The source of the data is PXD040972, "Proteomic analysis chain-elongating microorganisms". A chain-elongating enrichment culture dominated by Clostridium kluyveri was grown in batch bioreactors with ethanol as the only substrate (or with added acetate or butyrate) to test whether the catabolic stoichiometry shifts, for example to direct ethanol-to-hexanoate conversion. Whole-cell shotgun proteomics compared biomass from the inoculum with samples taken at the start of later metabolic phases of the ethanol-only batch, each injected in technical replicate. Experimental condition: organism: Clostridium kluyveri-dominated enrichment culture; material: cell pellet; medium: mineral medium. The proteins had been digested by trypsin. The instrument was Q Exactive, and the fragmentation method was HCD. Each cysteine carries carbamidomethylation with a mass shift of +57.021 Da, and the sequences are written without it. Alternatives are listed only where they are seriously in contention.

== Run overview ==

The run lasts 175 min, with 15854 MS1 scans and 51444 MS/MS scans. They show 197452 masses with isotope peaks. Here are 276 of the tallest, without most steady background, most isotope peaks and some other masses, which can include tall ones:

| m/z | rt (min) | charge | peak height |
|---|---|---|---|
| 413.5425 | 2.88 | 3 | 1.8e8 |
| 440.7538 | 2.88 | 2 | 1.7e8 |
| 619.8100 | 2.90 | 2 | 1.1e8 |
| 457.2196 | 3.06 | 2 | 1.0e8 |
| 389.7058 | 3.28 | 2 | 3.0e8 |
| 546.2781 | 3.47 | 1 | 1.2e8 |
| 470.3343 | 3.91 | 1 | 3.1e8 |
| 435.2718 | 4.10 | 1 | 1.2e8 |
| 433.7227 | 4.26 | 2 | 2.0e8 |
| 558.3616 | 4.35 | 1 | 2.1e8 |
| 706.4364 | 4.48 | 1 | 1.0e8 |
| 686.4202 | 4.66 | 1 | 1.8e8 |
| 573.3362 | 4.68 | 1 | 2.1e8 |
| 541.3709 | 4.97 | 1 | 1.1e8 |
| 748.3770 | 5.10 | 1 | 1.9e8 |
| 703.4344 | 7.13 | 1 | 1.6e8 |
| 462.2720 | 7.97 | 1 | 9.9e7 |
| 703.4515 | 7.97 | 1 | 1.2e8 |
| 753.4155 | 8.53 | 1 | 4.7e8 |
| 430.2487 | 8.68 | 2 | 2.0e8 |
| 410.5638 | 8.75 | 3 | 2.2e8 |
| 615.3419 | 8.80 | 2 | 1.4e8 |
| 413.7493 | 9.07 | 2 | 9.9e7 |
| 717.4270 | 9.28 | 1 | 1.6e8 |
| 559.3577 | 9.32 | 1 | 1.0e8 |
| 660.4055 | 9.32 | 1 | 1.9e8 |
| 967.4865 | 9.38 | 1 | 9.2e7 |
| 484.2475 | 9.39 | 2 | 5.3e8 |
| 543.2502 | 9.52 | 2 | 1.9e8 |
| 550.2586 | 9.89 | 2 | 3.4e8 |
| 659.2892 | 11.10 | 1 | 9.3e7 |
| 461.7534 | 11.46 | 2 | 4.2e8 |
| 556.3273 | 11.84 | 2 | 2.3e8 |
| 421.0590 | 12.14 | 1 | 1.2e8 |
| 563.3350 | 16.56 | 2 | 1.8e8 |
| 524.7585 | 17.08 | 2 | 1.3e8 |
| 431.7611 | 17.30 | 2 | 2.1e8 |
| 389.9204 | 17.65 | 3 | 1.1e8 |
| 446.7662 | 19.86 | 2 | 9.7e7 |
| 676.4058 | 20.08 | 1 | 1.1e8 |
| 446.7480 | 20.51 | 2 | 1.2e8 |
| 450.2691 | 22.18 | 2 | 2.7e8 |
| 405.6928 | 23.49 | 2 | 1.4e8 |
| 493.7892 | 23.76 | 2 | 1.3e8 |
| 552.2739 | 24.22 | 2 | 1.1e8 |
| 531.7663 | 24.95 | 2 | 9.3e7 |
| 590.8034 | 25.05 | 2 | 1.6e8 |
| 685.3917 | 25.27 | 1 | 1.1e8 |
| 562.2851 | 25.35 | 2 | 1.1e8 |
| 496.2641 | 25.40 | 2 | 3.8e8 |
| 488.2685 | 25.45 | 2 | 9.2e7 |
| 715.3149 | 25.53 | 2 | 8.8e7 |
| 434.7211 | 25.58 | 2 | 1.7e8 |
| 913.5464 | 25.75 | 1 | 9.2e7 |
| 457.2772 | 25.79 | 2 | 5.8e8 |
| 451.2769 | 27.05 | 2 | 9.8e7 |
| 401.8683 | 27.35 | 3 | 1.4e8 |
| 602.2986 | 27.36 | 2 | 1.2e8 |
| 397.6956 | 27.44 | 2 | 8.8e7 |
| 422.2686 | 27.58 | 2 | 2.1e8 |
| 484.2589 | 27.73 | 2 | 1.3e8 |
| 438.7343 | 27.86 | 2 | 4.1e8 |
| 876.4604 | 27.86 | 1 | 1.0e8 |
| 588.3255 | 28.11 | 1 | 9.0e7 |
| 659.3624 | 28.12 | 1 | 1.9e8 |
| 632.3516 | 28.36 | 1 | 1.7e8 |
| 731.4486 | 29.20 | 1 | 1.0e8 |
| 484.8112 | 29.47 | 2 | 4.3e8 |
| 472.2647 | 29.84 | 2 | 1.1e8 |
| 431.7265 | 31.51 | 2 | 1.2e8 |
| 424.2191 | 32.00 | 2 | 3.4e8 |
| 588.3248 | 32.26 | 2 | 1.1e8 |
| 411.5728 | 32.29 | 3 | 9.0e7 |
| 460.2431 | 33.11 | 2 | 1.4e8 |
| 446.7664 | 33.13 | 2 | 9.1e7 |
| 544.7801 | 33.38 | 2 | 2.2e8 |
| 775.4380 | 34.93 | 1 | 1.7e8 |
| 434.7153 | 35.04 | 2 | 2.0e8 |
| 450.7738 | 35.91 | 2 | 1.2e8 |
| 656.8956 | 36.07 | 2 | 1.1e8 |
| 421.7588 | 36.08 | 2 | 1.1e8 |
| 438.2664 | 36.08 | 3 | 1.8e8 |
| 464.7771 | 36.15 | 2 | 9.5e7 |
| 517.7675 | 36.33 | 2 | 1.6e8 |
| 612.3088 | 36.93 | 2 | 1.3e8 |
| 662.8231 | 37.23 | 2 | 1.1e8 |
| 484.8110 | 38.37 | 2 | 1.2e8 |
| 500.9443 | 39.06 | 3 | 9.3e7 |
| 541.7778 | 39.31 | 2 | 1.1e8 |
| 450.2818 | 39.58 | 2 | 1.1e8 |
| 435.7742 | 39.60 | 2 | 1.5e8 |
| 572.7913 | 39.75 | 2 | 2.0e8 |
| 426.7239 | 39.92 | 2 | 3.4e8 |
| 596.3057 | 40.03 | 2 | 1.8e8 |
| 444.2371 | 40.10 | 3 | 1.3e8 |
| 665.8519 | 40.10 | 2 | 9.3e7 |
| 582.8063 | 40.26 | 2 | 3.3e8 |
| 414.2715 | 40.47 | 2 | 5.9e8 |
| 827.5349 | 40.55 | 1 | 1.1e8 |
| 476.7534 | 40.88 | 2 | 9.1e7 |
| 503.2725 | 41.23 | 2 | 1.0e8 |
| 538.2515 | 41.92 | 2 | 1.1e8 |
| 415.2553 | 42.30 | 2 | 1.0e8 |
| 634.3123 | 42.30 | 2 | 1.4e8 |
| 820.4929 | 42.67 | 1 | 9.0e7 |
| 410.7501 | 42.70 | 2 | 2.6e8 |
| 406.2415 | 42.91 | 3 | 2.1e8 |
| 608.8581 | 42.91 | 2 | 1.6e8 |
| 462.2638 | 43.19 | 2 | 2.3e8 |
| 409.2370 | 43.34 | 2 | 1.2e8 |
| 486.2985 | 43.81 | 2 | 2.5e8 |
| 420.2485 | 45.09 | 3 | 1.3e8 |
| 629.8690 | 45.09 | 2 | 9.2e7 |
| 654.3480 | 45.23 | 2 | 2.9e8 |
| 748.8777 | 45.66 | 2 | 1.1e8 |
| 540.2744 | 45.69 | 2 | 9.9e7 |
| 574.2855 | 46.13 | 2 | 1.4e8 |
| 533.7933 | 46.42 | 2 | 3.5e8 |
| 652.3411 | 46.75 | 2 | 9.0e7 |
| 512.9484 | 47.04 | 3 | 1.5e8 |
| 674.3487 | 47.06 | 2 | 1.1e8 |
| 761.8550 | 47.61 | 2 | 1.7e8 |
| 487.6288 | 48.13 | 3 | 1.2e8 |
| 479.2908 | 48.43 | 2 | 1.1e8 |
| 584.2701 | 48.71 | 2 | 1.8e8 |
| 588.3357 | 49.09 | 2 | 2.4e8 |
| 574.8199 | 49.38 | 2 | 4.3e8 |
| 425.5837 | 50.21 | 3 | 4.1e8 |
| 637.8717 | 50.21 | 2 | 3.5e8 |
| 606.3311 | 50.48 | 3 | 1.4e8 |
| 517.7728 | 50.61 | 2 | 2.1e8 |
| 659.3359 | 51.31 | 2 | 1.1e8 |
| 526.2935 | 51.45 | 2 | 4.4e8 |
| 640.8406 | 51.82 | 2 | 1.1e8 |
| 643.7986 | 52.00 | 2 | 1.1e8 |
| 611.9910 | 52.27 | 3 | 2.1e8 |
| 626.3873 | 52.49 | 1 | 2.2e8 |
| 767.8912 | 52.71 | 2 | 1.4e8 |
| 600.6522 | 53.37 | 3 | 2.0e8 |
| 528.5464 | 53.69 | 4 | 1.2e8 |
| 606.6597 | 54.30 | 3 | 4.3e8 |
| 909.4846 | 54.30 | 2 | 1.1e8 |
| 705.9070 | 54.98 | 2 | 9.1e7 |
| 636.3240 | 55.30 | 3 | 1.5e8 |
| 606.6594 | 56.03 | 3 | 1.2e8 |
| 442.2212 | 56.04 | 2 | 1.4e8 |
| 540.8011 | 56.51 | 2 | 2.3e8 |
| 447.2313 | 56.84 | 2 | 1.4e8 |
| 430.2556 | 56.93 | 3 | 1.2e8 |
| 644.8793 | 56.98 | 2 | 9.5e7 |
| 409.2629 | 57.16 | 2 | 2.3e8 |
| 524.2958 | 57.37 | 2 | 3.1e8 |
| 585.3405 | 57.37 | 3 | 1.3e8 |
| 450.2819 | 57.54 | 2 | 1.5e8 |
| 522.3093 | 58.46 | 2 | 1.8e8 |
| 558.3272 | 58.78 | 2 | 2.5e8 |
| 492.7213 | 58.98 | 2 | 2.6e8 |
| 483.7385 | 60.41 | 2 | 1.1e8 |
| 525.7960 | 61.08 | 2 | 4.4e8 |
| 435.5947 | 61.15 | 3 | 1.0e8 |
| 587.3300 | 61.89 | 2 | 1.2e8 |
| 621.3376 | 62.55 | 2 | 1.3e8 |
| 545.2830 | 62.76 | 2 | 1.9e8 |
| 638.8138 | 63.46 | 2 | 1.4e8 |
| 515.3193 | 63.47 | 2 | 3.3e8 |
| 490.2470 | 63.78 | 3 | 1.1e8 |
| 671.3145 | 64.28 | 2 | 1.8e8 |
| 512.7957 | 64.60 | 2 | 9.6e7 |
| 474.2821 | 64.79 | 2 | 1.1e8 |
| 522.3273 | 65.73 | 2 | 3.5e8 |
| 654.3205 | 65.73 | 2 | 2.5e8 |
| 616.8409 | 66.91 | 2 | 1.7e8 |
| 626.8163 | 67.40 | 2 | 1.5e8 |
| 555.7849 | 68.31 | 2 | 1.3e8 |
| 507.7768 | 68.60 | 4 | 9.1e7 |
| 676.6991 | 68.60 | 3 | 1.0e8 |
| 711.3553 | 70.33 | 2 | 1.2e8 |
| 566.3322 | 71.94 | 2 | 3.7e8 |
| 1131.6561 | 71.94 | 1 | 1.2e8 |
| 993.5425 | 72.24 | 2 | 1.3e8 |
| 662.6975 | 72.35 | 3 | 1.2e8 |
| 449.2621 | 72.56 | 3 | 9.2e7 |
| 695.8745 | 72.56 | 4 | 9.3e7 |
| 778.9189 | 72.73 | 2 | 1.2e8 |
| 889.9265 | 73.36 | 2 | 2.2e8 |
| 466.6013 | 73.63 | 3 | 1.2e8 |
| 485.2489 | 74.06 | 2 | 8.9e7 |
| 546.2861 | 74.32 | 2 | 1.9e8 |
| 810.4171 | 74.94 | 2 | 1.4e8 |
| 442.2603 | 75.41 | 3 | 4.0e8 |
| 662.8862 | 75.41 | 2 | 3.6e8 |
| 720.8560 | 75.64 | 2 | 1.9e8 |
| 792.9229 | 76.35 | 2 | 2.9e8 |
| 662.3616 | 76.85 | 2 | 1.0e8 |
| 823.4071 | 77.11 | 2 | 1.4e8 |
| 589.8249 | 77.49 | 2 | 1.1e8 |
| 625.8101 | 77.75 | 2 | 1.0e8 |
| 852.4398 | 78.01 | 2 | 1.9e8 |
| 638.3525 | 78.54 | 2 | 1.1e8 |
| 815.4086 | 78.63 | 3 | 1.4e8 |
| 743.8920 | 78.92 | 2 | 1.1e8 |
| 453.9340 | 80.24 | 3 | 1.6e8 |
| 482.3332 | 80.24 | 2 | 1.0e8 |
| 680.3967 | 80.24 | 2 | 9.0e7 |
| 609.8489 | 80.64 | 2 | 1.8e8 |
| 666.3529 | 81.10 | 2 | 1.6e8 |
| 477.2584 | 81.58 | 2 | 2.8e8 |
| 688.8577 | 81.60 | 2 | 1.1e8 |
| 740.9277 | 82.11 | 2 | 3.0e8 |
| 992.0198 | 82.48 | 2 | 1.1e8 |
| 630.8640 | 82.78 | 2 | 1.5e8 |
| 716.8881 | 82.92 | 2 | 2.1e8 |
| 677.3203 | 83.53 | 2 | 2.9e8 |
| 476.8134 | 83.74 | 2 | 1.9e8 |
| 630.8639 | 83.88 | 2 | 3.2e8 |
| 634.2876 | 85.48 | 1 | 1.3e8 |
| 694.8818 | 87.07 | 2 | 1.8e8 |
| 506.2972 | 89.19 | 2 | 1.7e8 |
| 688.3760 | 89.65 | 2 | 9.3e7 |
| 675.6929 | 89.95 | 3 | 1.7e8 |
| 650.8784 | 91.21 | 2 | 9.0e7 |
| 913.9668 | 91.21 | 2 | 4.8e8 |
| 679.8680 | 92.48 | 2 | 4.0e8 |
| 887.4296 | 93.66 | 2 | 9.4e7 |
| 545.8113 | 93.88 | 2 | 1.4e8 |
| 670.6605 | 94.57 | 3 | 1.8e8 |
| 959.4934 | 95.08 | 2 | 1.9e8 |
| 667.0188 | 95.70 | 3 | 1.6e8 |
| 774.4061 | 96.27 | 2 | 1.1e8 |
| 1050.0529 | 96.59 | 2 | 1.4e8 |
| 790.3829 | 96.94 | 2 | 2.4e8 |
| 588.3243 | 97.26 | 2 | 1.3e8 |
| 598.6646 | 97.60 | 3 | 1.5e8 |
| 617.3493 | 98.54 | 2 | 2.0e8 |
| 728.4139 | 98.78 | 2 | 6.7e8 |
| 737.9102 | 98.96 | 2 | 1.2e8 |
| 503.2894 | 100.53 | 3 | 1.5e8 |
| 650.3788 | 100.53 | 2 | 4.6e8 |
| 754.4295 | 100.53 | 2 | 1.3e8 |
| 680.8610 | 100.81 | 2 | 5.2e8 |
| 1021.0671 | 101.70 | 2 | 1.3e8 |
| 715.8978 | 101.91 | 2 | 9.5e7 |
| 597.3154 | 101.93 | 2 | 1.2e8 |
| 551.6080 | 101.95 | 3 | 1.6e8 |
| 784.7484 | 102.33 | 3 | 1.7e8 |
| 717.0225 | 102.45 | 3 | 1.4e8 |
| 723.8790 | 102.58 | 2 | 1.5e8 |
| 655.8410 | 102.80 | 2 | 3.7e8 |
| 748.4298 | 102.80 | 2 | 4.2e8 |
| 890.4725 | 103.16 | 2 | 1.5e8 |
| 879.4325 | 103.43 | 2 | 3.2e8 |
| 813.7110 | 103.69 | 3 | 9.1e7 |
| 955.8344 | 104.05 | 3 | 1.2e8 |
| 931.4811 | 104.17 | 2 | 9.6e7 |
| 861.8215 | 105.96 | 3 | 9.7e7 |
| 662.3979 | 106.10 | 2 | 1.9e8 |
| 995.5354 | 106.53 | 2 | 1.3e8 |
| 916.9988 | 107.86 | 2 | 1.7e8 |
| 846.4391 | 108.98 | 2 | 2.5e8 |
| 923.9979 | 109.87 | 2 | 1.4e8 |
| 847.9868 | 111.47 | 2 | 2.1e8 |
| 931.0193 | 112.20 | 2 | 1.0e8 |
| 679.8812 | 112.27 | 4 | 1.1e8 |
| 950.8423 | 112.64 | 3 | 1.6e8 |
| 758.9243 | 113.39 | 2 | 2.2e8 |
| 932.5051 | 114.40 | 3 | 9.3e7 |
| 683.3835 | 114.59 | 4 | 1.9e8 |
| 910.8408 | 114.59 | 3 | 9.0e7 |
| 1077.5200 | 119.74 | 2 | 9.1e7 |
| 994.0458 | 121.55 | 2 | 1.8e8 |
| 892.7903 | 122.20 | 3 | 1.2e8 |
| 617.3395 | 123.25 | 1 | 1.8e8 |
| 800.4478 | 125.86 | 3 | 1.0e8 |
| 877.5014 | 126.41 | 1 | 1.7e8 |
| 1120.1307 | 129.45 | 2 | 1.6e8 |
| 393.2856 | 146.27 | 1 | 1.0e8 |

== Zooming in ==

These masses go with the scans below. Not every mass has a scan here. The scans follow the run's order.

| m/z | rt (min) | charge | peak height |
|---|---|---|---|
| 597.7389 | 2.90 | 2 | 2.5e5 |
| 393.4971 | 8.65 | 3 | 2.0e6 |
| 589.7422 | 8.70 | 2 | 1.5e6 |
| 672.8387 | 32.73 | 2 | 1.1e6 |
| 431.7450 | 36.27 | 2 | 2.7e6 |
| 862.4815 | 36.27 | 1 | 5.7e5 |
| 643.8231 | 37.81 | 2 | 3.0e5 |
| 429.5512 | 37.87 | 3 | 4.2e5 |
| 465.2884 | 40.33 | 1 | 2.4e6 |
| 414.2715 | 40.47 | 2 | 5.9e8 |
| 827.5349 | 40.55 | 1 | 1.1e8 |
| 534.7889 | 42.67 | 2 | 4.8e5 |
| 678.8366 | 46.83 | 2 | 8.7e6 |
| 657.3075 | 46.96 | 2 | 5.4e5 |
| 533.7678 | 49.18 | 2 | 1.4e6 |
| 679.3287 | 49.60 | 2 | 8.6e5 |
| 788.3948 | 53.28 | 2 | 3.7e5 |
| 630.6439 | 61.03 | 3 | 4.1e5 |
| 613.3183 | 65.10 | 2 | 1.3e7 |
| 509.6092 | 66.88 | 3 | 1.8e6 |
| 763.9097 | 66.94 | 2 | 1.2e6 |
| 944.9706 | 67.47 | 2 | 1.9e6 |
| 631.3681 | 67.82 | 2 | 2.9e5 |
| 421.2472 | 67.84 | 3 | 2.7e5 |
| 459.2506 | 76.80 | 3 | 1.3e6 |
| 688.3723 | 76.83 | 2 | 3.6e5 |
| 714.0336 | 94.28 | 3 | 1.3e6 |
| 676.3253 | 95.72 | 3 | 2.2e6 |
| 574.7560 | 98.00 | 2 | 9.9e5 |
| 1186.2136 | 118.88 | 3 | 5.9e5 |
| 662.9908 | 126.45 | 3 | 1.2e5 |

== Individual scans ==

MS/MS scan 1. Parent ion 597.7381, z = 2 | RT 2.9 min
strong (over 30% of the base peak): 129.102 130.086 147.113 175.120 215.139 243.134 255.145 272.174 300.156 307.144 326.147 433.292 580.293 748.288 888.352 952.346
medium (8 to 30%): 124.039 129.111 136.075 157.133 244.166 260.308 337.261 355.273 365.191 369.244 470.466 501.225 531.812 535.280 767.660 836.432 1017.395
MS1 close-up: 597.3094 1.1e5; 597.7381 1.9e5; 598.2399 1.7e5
Sequences that fit:
1. IEGM(+15.99)SCGHCK | 99%
Interpreted peaks:
  147.113 y_1
  307.144 y_2
  501.225 y_4
  748.288 y_6
  952.346 y_8
  243.134 b_2
  300.156 b_3
  129.102 y_1-H2O
  130.086 y_1-NH3
  888.352 y_8-CH4SO
  1017.395 y_9-CH4SO
  215.139 a_2

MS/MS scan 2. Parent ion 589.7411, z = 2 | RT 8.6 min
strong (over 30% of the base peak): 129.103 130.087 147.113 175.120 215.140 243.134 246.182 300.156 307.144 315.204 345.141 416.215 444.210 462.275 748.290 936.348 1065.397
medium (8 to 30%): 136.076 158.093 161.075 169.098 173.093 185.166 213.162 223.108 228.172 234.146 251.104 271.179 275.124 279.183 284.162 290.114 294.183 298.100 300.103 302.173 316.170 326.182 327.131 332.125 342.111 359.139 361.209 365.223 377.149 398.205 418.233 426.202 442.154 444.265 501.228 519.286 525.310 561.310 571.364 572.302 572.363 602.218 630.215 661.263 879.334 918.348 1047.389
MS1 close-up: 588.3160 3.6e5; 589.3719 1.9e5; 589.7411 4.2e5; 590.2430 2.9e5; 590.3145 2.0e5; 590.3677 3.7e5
Against scan 1, the neutral mass is about 15.99 Da lighter. The peaks in common include scan 1's b_2, b_3, y_1, y_2, y_4 and y_6. Shifted by that mass: that scan's y_8 to 936.348.
Sequences that fit:
1. IEGMSCGHCK | 99%
Interpreted peaks:
  147.113 y_1
  307.144 y_2
  444.210 y_3
  501.228 y_4
  661.263 y_5
  748.290 y_6
  879.334 y_7
  936.348 y_8
  1065.397 y_9
  243.134 b_2
  300.156 b_3
  129.103 y_1-H2O
  130.087 y_1-NH3
  290.114 y_2-NH3
  918.348 y_8-H2O
  1047.389 y_9-H2O
  215.140 a_2
  442.154 int SCGH

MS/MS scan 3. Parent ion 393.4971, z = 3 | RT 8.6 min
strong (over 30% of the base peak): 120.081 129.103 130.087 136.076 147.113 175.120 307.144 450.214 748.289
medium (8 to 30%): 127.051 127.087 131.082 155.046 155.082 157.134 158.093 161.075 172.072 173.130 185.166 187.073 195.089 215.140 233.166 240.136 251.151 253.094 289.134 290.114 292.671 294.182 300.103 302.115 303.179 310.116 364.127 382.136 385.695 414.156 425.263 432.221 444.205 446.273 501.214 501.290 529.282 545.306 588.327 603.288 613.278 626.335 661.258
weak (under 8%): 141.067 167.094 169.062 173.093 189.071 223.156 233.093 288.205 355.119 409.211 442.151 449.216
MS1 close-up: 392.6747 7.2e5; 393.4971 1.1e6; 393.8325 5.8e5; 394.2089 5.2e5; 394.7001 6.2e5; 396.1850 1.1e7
Same neutral mass as scan 2, at another charge and at about the same time. The peaks in common include scan 2's y_1, y_2, y_3, y_5 and y_6.
Sequences that fit:
1. IEGMSCGHCK | 99%
Interpreted peaks:
  147.113 y_1
  307.144 y_2
  444.205 y_3
  661.258 y_5
  748.289 y_6
  129.103 y_1-H2O
  130.087 y_1-NH3
  289.134 y_2-H2O
  215.140 a_2

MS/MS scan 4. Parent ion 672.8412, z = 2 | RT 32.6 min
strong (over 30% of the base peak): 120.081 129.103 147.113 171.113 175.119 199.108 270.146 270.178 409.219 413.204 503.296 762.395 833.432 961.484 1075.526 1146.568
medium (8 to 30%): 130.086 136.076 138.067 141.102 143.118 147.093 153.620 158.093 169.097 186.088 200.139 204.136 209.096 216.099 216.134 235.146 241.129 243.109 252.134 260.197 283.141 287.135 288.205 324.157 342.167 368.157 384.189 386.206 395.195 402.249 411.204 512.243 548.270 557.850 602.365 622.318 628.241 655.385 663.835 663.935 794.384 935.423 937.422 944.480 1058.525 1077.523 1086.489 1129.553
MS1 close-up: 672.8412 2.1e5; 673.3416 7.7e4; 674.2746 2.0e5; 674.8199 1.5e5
Sequences that fit:
1. TPANQACVTNLR | 99%
Interpreted peaks:
  175.119 y_1
  288.205 y_2
  402.249 y_3
  503.296 y_4
  602.365 y_5
  762.395 y_6
  833.432 y_7
  961.484 y_8
  1075.526 y_9
  1146.568 y_10
  622.318 y_11++
  199.108 b_2
  270.146 b_3
  384.189 b_4
  512.243 b_5
  158.093 y_1-NH3
  1058.525 y_9-NH3
  1129.553 y_10-NH3
  252.134 b_3-H2O
  171.113 a_2
  663.835 precursor-H2O++
  141.102 int PA-CO
  169.097 int PA
  186.088 int AN
  216.099 int TN
  243.109 int NQ
  283.141 int PAN

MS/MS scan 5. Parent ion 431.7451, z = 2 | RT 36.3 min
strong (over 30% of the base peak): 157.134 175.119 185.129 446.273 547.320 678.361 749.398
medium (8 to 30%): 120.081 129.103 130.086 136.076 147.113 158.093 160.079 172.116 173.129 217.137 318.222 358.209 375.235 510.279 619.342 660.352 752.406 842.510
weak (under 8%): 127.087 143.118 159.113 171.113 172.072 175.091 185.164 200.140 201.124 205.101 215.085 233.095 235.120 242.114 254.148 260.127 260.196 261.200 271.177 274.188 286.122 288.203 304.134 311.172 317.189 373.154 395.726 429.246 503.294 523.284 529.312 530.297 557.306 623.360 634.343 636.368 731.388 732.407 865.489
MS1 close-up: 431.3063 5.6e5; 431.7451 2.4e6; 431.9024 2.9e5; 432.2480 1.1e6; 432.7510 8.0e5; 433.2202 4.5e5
Sequences that fit:
1. LAMTASIR | 99%
Interpreted peaks:
  175.119 y_1
  288.203 y_2
  375.235 y_3
  446.273 y_4
  547.320 y_5
  678.361 y_6
  749.398 y_7
  185.129 b_2
  158.093 y_1-NH3
  271.177 y_2-NH3
  358.209 y_3-NH3
  429.246 y_4-NH3
  529.312 y_5-H2O
  530.297 y_5-NH3
  660.352 y_6-H2O
  731.388 y_7-H2O
  157.134 a_2
  173.129 int SI-CO
  201.124 int SI
  205.101 int MT-CO
  215.085 int MT-H2O
  233.095 int MT
  242.114 int TAS-H2O
  260.127 int TAS
  286.122 int AMT-H2O
  304.134 int AMT

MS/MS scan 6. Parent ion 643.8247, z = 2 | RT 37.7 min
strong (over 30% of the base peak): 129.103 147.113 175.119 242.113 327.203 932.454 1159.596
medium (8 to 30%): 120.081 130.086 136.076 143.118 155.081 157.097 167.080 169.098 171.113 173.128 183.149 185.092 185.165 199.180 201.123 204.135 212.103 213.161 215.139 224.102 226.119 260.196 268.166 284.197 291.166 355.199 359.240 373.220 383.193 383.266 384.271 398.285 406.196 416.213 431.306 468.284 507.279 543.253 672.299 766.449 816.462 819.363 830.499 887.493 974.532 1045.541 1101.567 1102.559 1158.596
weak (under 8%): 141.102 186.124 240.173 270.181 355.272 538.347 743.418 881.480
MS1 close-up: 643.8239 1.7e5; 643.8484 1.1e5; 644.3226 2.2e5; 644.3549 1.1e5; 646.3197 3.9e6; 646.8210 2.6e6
Sequences that fit:
1. SPGIIFEHDSGK | 99%
Interpreted peaks:
  147.113 y_1
  204.135 y_2
  291.166 y_3
  406.196 y_4
  543.253 y_5
  672.299 y_6
  819.363 y_7
  932.454 y_8
  1045.541 y_9
  1102.559 y_10
  185.092 b_2
  242.113 b_3
  355.199 b_4
  468.284 b_5
  129.103 y_1-H2O
  130.086 y_1-NH3
  186.124 y_2-H2O
  167.080 b_2-H2O
  224.102 b_3-H2O
  157.097 a_2
  327.203 a_4
  268.166 int PGI
  284.197 int GII
  120.081 immonium F

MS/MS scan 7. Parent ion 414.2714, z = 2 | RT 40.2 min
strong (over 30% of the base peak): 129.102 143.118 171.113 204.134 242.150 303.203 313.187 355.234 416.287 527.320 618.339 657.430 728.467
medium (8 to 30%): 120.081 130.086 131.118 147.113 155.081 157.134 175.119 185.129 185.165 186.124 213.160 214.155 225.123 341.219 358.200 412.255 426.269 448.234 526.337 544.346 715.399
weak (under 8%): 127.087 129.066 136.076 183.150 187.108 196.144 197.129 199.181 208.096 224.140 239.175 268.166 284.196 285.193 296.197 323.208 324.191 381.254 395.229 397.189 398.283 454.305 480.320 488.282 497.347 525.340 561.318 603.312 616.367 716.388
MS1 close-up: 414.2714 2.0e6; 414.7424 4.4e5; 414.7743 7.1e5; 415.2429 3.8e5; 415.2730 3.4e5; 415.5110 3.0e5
Sequences that fit:
1. VALQLVGK | 99%
Interpreted peaks:
  147.113 y_1
  204.134 y_2
  303.203 y_3
  416.287 y_4
  544.346 y_5
  657.430 y_6
  728.467 y_7
  171.113 b_2
  284.196 b_3
  412.255 b_4
  525.340 b_5
  129.102 y_1-H2O
  130.086 y_1-NH3
  186.124 y_2-H2O
  187.108 y_2-NH3
  285.193 y_3-H2O
  527.320 y_5-NH3
  395.229 b_4-NH3
  143.118 a_2
  497.347 a_5
  157.134 int AL-CO
  185.129 int AL
  185.165 int LV-CO
  213.160 int LV
  214.155 int LQ-CO
  242.150 int LQ
  313.187 int ALQ
  341.219 int QLV
  355.234 int LQL
  426.269 int ALQL
  454.305 int LQLV
Probably co-isolated: IPGIICR (2+), giving y_1 175.119, b_3 268.166, y_3 448.234, y_4 561.318, y_5 618.339

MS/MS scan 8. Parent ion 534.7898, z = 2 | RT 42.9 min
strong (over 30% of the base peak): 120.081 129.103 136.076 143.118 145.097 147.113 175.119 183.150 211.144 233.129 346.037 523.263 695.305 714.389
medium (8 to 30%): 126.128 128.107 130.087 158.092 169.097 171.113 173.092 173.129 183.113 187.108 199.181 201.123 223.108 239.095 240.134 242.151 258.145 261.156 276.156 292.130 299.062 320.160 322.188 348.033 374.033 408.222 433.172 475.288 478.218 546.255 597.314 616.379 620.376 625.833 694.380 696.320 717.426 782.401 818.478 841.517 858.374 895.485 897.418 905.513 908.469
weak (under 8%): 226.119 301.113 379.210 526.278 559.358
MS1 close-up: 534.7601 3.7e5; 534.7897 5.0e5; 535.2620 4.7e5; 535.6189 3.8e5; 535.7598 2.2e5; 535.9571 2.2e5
Sequences that fit:
1. YSTTGASLIR | 45%
2. YSTTGASLLR | 45%
The I/L forms fit the peaks equally well.
Interpreted peaks (first sequence):
  175.119 y_1
  559.358 y_5
  616.379 y_6
  717.426 y_7
  818.478 y_8
  905.513 y_9
  158.092 y_1-NH3
  223.108 a_2
  526.278 precursor-NH3++
  136.076 immonium Y

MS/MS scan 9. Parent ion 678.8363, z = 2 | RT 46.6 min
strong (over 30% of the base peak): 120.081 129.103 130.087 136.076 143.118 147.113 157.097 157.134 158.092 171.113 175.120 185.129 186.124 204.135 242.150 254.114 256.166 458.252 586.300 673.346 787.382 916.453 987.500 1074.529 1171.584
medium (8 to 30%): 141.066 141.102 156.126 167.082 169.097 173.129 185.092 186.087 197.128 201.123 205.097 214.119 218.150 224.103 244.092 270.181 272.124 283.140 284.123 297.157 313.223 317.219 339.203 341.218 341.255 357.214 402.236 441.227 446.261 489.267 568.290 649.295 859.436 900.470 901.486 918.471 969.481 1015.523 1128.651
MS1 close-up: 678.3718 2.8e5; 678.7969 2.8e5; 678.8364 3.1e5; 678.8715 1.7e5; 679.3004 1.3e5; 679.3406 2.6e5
Sequences that fit:
1. NAPSSLNSQPWR | 99%
Interpreted peaks:
  175.120 y_1
  458.252 y_3
  673.346 y_5
  787.382 y_6
  900.470 y_7
  987.500 y_8
  1074.529 y_9
  1171.584 y_10
  186.087 b_2
  283.140 b_3
  441.227 y_3-NH3
  969.481 y_8-H2O
  158.092 a_2
  254.114 int PSS-H2O
  272.124 int PSS

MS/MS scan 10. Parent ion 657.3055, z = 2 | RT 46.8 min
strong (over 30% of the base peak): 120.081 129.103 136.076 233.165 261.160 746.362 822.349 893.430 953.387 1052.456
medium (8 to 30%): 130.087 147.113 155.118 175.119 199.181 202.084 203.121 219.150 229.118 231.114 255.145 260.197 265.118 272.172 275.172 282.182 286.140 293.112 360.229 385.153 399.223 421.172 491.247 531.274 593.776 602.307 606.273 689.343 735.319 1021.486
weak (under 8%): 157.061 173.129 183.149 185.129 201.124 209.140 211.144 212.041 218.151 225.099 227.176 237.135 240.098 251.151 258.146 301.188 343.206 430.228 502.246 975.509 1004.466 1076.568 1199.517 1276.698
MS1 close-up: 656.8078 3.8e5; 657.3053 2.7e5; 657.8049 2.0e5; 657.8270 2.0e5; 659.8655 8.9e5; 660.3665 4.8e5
Sequences that fit:
1. IFVMSEDSEGAK isolated at M+1 | 99%
Interpreted peaks:
  147.113 y_1
  218.151 y_2
  275.172 y_3
  491.247 y_5
  606.273 y_6
  735.319 y_7
  822.349 y_8
  953.387 y_9
  1052.456 y_10
  1199.517 y_11
  261.160 b_2
  360.229 b_3
  129.103 y_1-H2O
  130.087 y_1-NH3
  201.124 y_2-NH3
  258.146 y_3-NH3
  233.165 a_2
  120.081 immonium F

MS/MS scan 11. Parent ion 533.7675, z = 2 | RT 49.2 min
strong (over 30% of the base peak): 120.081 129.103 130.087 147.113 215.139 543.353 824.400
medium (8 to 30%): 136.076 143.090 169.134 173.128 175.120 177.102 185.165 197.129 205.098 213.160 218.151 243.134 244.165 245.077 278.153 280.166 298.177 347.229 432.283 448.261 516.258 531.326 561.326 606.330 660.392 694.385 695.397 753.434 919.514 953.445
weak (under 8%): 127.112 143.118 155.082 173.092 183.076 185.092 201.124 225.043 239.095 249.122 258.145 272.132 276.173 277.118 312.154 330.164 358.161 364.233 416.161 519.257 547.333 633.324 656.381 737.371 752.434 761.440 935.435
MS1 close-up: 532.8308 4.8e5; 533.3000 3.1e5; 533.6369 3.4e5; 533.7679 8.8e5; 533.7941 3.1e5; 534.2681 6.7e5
Sequences that fit:
1. IESMASGLMK | 99%
Interpreted peaks:
  147.113 y_1
  278.153 y_2
  448.261 y_4
  606.330 y_6
  737.371 y_7
  824.400 y_8
  953.445 y_9
  243.134 b_2
  330.164 b_3
  129.103 y_1-H2O
  130.087 y_1-NH3
  935.435 y_9-H2O
  312.154 b_3-H2O
  215.139 a_2
  258.145 int SGL

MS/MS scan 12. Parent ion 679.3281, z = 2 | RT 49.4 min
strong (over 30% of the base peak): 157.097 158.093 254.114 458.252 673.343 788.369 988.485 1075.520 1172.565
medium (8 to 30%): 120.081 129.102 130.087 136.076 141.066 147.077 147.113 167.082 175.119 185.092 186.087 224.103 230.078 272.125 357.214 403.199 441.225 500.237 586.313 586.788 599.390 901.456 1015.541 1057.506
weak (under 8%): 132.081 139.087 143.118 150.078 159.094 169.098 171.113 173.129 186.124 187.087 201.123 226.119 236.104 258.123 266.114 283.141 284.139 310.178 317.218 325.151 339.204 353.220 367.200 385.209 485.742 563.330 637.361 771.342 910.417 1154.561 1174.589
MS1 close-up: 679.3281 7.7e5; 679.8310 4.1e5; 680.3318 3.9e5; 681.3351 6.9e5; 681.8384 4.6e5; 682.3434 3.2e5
Against scan 9, the neutral mass is about 0.98 Da heavier. Recurring here: that scan's b_2, b_3, y_1, y_3 and y_5. Moved by the same mass: that scan's y_6 to 788.369, y_7 to 901.456, y_8 to 988.485, y_9 to 1075.520, y_10 to 1172.565.
Sequences that fit:
1. NAPSSLN(+0.98)SQPWR | 99%
Interpreted peaks:
  175.119 y_1
  458.252 y_3
  586.313 y_4
  673.343 y_5
  788.369 y_6
  901.456 y_7
  988.485 y_8
  1075.520 y_9
  1172.565 y_10
  586.788 y_10++
  186.087 b_2
  283.141 b_3
  441.225 y_3-NH3
  771.342 y_6-NH3
  485.742 y_8-H2O++
  1057.506 y_9-H2O
  1154.561 y_10-H2O
  266.114 b_3-NH3
  158.093 a_2
  157.097 int PS-CO
  167.082 int PS-H2O
  169.098 int AP
  173.129 int SL-CO
  185.092 int PS
  201.123 int SL
  226.119 int QP
  254.114 int PSS-H2O
  272.125 int PSS
  284.139 int PW
  385.209 int PSSL
  500.237 int PSSLN(+0.98)
  159.094 immonium W

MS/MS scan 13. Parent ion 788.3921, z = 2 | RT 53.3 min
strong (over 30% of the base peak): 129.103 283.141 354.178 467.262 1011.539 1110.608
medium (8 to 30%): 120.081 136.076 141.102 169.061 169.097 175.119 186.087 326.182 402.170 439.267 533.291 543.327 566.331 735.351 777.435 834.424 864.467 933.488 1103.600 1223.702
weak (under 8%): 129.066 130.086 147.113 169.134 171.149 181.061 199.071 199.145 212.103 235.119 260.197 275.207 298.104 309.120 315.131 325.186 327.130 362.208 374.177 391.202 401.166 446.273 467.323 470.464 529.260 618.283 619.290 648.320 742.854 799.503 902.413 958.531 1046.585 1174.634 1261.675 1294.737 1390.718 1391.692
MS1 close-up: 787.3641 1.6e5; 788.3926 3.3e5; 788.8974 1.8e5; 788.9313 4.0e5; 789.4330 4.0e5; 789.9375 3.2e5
Sequences that fit:
1. GQESAGIVVSDGSELK | 90%
Interpreted peaks:
  147.113 y_1
  260.197 y_2
  533.291 y_5
  648.320 y_6
  735.351 y_7
  834.424 y_8
  933.488 y_9
  1046.585 y_10
  1103.600 y_11
  1174.634 y_12
  1261.675 y_13
  1390.718 y_14
  186.087 b_2
  315.131 b_3
  402.170 b_4
  129.103 y_1-H2O
  130.086 y_1-NH3
  169.061 b_2-NH3
  298.104 b_3-NH3

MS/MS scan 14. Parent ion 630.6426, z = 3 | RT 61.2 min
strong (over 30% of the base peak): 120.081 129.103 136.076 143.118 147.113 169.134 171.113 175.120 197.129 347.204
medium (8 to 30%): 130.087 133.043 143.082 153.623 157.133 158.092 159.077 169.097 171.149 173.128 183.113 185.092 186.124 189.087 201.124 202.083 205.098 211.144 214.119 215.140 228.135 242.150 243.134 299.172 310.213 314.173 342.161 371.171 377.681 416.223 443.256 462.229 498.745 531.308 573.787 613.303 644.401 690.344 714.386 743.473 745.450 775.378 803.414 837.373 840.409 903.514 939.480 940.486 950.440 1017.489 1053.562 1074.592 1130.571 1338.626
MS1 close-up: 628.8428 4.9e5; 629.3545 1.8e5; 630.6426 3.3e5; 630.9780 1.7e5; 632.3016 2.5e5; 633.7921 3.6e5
Sequences that fit:
1. AVAAGSGCYIHIVEN(+0.98)TAR | 99%
Interpreted peaks:
  175.120 y_1
  347.204 y_3
  462.229 y_4
  690.344 y_6
  803.414 y_7
  940.486 y_8
  1053.562 y_9
  171.113 b_2
  242.150 b_3
  950.440 b_10
  158.092 y_1-NH3
  143.118 a_2
  202.083 int GSG
  299.172 int VAAG
  133.043 immonium C(cam)
  136.076 immonium Y

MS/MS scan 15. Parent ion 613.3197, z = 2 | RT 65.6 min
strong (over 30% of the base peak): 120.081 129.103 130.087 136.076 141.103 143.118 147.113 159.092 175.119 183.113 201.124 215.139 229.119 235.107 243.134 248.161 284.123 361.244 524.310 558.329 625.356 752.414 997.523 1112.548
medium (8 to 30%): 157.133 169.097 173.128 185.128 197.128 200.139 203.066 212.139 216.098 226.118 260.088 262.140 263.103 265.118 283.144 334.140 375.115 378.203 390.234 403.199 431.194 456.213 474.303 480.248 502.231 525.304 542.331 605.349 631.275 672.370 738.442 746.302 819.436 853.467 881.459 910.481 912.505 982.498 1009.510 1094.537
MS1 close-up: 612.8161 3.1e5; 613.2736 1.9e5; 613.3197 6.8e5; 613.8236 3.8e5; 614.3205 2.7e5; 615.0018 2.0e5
Sequences that fit:
1. IDSGDITYLTK | 99%
Interpreted peaks:
  147.113 y_1
  248.161 y_2
  361.244 y_3
  524.310 y_4
  625.356 y_5
  738.442 y_6
  853.467 y_7
  910.481 y_8
  997.523 y_9
  1112.548 y_10
  229.119 b_2
  129.103 y_1-H2O
  130.087 y_1-NH3
  1094.537 y_10-H2O
  201.124 a_2
  260.088 int DSG
  375.115 int DSGD
  378.203 int ITY
  136.076 immonium Y

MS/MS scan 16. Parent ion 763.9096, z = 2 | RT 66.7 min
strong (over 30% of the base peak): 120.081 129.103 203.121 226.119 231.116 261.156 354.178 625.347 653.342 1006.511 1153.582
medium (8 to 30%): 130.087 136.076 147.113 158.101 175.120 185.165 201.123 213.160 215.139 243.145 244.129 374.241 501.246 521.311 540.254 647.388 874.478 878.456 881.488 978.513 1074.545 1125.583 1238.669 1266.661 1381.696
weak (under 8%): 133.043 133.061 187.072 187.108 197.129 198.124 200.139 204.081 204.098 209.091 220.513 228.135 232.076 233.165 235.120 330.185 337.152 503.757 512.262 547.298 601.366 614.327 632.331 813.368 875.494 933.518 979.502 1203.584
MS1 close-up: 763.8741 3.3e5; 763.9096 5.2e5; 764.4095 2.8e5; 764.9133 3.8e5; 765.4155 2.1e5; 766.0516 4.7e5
Sequences that fit:
1. RGYYIPQQFINK | 99%
Interpreted peaks:
  147.113 y_1
  261.156 y_2
  374.241 y_3
  521.311 y_4
  874.478 y_7
  540.254 b_4
  653.342 b_5
  878.456 b_7
  1006.511 b_8
  503.757 b_8++
  1153.582 b_9
  1266.661 b_10
  129.103 y_1-H2O
  130.087 y_1-NH3
  243.145 y_2-H2O
  244.129 y_2-NH3
  512.262 a_4
  625.347 a_5
  978.513 a_8
  1125.583 a_9
  1238.669 a_10
  354.178 int PQQ
  501.246 int PQQF
  614.327 int PQQFI
  120.081 immonium F
  136.076 immonium Y

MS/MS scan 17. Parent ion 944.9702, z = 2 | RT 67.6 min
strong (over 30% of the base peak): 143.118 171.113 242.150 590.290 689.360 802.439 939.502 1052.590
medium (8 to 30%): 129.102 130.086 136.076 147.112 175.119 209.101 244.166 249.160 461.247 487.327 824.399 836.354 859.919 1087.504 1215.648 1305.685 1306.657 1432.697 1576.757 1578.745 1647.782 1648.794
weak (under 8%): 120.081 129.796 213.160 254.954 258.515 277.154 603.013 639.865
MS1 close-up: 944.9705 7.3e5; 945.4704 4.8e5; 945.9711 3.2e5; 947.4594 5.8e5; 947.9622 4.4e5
Against scan 14, this peptide measures about 0.98 Da lighter. The peaks in common include scan 14's b_2, b_3 and y_1. Moved by the same mass: that scan's y_4 to 461.247, y_6 to 689.360, y_7 to 802.439, y_8 to 939.502, y_9 to 1052.590.
Sequences that fit:
1. AVAAGSGCYIHIVENTAR | 99%
Interpreted peaks:
  175.119 y_1
  461.247 y_4
  590.290 y_5
  689.360 y_6
  802.439 y_7
  939.502 y_8
  1052.590 y_9
  1215.648 y_10
  1432.697 y_12
  1576.757 y_14
  1647.782 y_15
  824.399 y_15++
  859.919 y_16++
  171.113 b_2
  242.150 b_3
  1087.504 b_11
  143.118 a_2
  213.160 int IV
  249.160 int YI-CO
  277.154 int YI
  136.076 immonium Y
  1648.794 y_15 iso1

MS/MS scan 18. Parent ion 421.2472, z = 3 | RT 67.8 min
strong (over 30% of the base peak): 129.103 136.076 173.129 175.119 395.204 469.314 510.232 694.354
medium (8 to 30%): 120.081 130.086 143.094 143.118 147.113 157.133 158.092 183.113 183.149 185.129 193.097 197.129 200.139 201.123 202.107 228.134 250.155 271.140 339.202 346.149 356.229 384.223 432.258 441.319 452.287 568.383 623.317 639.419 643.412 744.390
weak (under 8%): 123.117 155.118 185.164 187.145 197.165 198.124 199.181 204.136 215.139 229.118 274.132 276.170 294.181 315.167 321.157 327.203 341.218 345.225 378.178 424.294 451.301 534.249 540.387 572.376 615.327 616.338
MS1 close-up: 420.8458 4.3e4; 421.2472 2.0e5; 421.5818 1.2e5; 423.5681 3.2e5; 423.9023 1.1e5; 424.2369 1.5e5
Sequences that fit:
1. KLNLVALDGYR | 99%
Interpreted peaks:
  175.119 y_1
  395.204 y_3
  510.232 y_4
  623.317 y_5
  694.354 y_6
  356.229 b_3
  469.314 b_4
  568.383 b_5
  639.419 b_6
  158.092 y_1-NH3
  321.157 y_2-NH3
  378.178 y_3-NH3
  339.202 b_3-NH3
  451.301 b_4-H2O
  452.287 b_4-NH3
  441.319 a_4
  540.387 a_5
  157.133 int AL-CO
  185.129 int AL
  200.139 int LN-CO
  201.123 int LD-CO
  228.134 int LN
  229.118 int LD
  327.203 int NLV
  341.218 int LNL
  136.076 immonium Y

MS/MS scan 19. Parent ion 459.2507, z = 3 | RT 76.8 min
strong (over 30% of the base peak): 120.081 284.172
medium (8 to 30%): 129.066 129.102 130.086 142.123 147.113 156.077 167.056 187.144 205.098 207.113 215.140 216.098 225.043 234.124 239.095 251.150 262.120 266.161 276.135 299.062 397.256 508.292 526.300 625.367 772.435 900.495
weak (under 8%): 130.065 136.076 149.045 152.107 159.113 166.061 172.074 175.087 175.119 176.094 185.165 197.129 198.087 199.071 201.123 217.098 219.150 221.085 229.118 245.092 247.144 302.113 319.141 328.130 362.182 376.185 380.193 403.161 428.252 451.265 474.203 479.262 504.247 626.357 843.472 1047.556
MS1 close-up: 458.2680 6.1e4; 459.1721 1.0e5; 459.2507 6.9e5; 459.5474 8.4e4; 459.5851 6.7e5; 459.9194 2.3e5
Sequences that fit:
1. ITNFGAFVEIHK | 99%
Interpreted peaks:
  147.113 y_1
  284.172 y_2
  397.256 y_3
  526.300 y_4
  625.367 y_5
  772.435 y_6
  843.472 y_7
  900.495 y_8
  1047.556 y_9
  215.140 b_2
  129.102 y_1-H2O
  130.086 y_1-NH3
  266.161 y_2-H2O
  508.292 y_4-H2O
  197.129 b_2-H2O
  187.144 a_2
  129.066 int GA
  198.087 int TN-H2O
  201.123 int VE-CO
  205.098 int FG
  216.098 int TN
  219.150 int FV-CO
  229.118 int VE
  234.124 int NF-CO
  247.144 int FV
  251.150 int IH
  262.120 int NF
  276.135 int FGA
  319.141 int NFG
  362.182 int EIH-H2O
  376.185 int FVE
  380.193 int EIH
  479.262 int VEIH
  120.081 immonium F

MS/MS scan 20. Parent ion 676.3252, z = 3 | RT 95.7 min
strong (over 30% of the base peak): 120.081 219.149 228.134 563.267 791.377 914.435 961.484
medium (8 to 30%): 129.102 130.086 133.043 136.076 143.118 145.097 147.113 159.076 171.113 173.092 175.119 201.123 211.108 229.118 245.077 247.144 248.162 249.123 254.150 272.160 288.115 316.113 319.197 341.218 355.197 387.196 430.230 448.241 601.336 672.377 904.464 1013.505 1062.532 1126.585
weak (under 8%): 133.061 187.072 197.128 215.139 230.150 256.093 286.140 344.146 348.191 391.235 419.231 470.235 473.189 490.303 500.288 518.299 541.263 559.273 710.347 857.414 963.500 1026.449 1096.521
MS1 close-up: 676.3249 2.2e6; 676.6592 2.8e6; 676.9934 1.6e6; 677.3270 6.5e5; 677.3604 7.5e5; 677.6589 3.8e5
Sequences that fit:
1. VFTGLTADCTGLDIDEATK | 99%
Interpreted peaks:
  147.113 y_1
  248.162 y_2
  319.197 y_3
  448.241 y_4
  563.267 y_5
  791.377 y_7
  904.464 y_8
  961.484 y_9
  1062.532 y_10
  247.144 b_2
  348.191 b_3
  518.299 b_5
  129.102 y_1-H2O
  130.086 y_1-NH3
  230.150 y_2-H2O
  430.230 y_4-H2O
  500.288 b_5-H2O
  601.336 b_6-H2O
  672.377 b_7-H2O
  219.149 a_2
  490.303 a_5
  143.118 int GL-CO
  145.097 int TA-CO
  159.076 int TG
  171.113 int GL
  173.092 int TA
  187.072 int AD
  197.128 int LT-H2O
  201.123 int LD-CO
  215.139 int LT
  229.118 int LD
  245.077 int DE
  249.123 int FT
  254.150 int TGL-H2O
  272.160 int TGL
  286.140 int GLD
  316.113 int DEA
  344.146 int DID
  419.231 int FTGL
  473.189 int DIDE
  120.081 immonium F
  133.043 immonium C(cam)

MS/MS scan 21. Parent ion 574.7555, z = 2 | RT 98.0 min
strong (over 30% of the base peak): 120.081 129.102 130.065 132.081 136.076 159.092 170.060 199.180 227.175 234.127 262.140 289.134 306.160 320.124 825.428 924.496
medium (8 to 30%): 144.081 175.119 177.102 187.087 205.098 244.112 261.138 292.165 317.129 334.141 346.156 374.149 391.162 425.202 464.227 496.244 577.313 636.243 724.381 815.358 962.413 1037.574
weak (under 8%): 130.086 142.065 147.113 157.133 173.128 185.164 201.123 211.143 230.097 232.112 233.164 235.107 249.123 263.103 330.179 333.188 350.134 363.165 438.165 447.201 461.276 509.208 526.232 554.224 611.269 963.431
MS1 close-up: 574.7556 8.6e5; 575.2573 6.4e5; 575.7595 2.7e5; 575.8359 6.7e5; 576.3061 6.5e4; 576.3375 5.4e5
Sequences that fit:
1. WFGFDAYKD | 95%
Interpreted peaks:
  262.140 y_2
  425.202 y_3
  496.244 y_4
  611.269 y_5
  815.358 y_7
  962.413 y_8
  306.160 a_2
  320.124 int GFD
  334.141 int FDA
  350.134 int DAY
  391.162 int GFDA
  120.081 immonium F
  136.076 immonium Y
  159.092 immonium W

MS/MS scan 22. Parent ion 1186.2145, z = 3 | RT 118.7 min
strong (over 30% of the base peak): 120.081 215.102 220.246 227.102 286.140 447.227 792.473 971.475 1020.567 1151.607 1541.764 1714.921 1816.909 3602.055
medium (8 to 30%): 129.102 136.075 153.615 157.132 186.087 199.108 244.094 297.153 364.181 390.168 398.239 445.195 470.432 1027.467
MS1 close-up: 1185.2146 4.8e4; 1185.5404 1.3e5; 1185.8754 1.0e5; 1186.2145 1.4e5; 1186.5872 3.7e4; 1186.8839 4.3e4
Sequences that fit:
1. VDAIGAGDQGMMFGFATNETPEYMPMPINLAHK isolated at M+3 | 50%
2. VDAIGAGDQGMMFGFATN(+0.98)ETPEYMPMPINLAHK isolated at M+2 | 5%
The 1 Da shift has two readings: isotope or deamidation.
Interpreted peaks (first sequence):
  792.473 y_7
  1020.567 y_9
  1151.607 y_10
  215.102 b_2
  286.140 b_3
  129.102 y_1-H2O
  186.087 int GAG
  244.094 int AGD
  390.168 int PEY
  120.081 immonium F
  136.075 immonium Y

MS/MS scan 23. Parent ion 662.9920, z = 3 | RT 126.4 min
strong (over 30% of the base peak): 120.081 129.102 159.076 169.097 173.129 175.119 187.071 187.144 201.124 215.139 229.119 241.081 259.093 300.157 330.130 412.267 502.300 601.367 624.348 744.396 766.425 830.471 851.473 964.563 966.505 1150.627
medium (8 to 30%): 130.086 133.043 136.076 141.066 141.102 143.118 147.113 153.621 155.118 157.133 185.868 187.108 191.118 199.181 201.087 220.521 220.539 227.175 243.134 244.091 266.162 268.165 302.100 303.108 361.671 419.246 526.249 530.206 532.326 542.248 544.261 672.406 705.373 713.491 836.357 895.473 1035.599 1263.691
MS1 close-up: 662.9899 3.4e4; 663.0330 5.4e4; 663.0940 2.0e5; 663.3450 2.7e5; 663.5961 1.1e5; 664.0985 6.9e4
Sequences that fit: unassigned

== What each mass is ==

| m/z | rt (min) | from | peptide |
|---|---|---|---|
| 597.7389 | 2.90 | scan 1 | IEGM(+15.99)SCGHCK |
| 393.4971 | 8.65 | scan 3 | IEGMSCGHCK |
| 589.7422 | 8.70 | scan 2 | IEGMSCGHCK |
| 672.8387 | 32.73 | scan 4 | TPANQACVTNLR |
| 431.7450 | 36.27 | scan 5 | LAMTASIR |
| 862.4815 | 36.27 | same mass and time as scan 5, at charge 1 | LAMTASIR |
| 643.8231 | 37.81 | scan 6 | SPGIIFEHDSGK |
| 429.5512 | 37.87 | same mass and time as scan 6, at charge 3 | SPGIIFEHDSGK |
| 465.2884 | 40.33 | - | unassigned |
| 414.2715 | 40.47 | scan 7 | VALQLVGK |
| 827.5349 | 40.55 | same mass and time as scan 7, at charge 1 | VALQLVGK |
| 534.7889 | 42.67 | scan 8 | YSTTGASLIR (I or L uncertain) |
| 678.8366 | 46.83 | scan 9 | NAPSSLNSQPWR |
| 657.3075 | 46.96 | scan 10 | IFVMSEDSEGAK isolated at M+1 |
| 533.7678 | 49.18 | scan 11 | IESMASGLMK |
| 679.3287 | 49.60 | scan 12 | NAPSSLN(+0.98)SQPWR |
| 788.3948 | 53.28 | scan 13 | GQESAGIVVSDGSELK |
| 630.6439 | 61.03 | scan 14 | AVAAGSGCYIHIVEN(+0.98)TAR |
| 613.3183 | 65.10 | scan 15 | IDSGDITYLTK |
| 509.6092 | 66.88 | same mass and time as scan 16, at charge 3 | RGYYIPQQFINK |
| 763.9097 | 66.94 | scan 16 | RGYYIPQQFINK |
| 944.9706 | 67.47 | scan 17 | AVAAGSGCYIHIVENTAR |
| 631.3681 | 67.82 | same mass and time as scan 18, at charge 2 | KLNLVALDGYR |
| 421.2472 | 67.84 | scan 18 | KLNLVALDGYR |
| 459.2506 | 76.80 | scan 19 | ITNFGAFVEIHK |
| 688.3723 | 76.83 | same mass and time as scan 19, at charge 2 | ITNFGAFVEIHK |
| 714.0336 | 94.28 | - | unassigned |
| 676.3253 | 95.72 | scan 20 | VFTGLTADCTGLDIDEATK |
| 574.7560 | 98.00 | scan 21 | WFGFDAYKD |
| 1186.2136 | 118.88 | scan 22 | VDAIGAGDQGMMFGFATNETPEYMPMPINLAHK isolated at M+3 (uncertain) |
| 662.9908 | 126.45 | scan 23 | unassigned |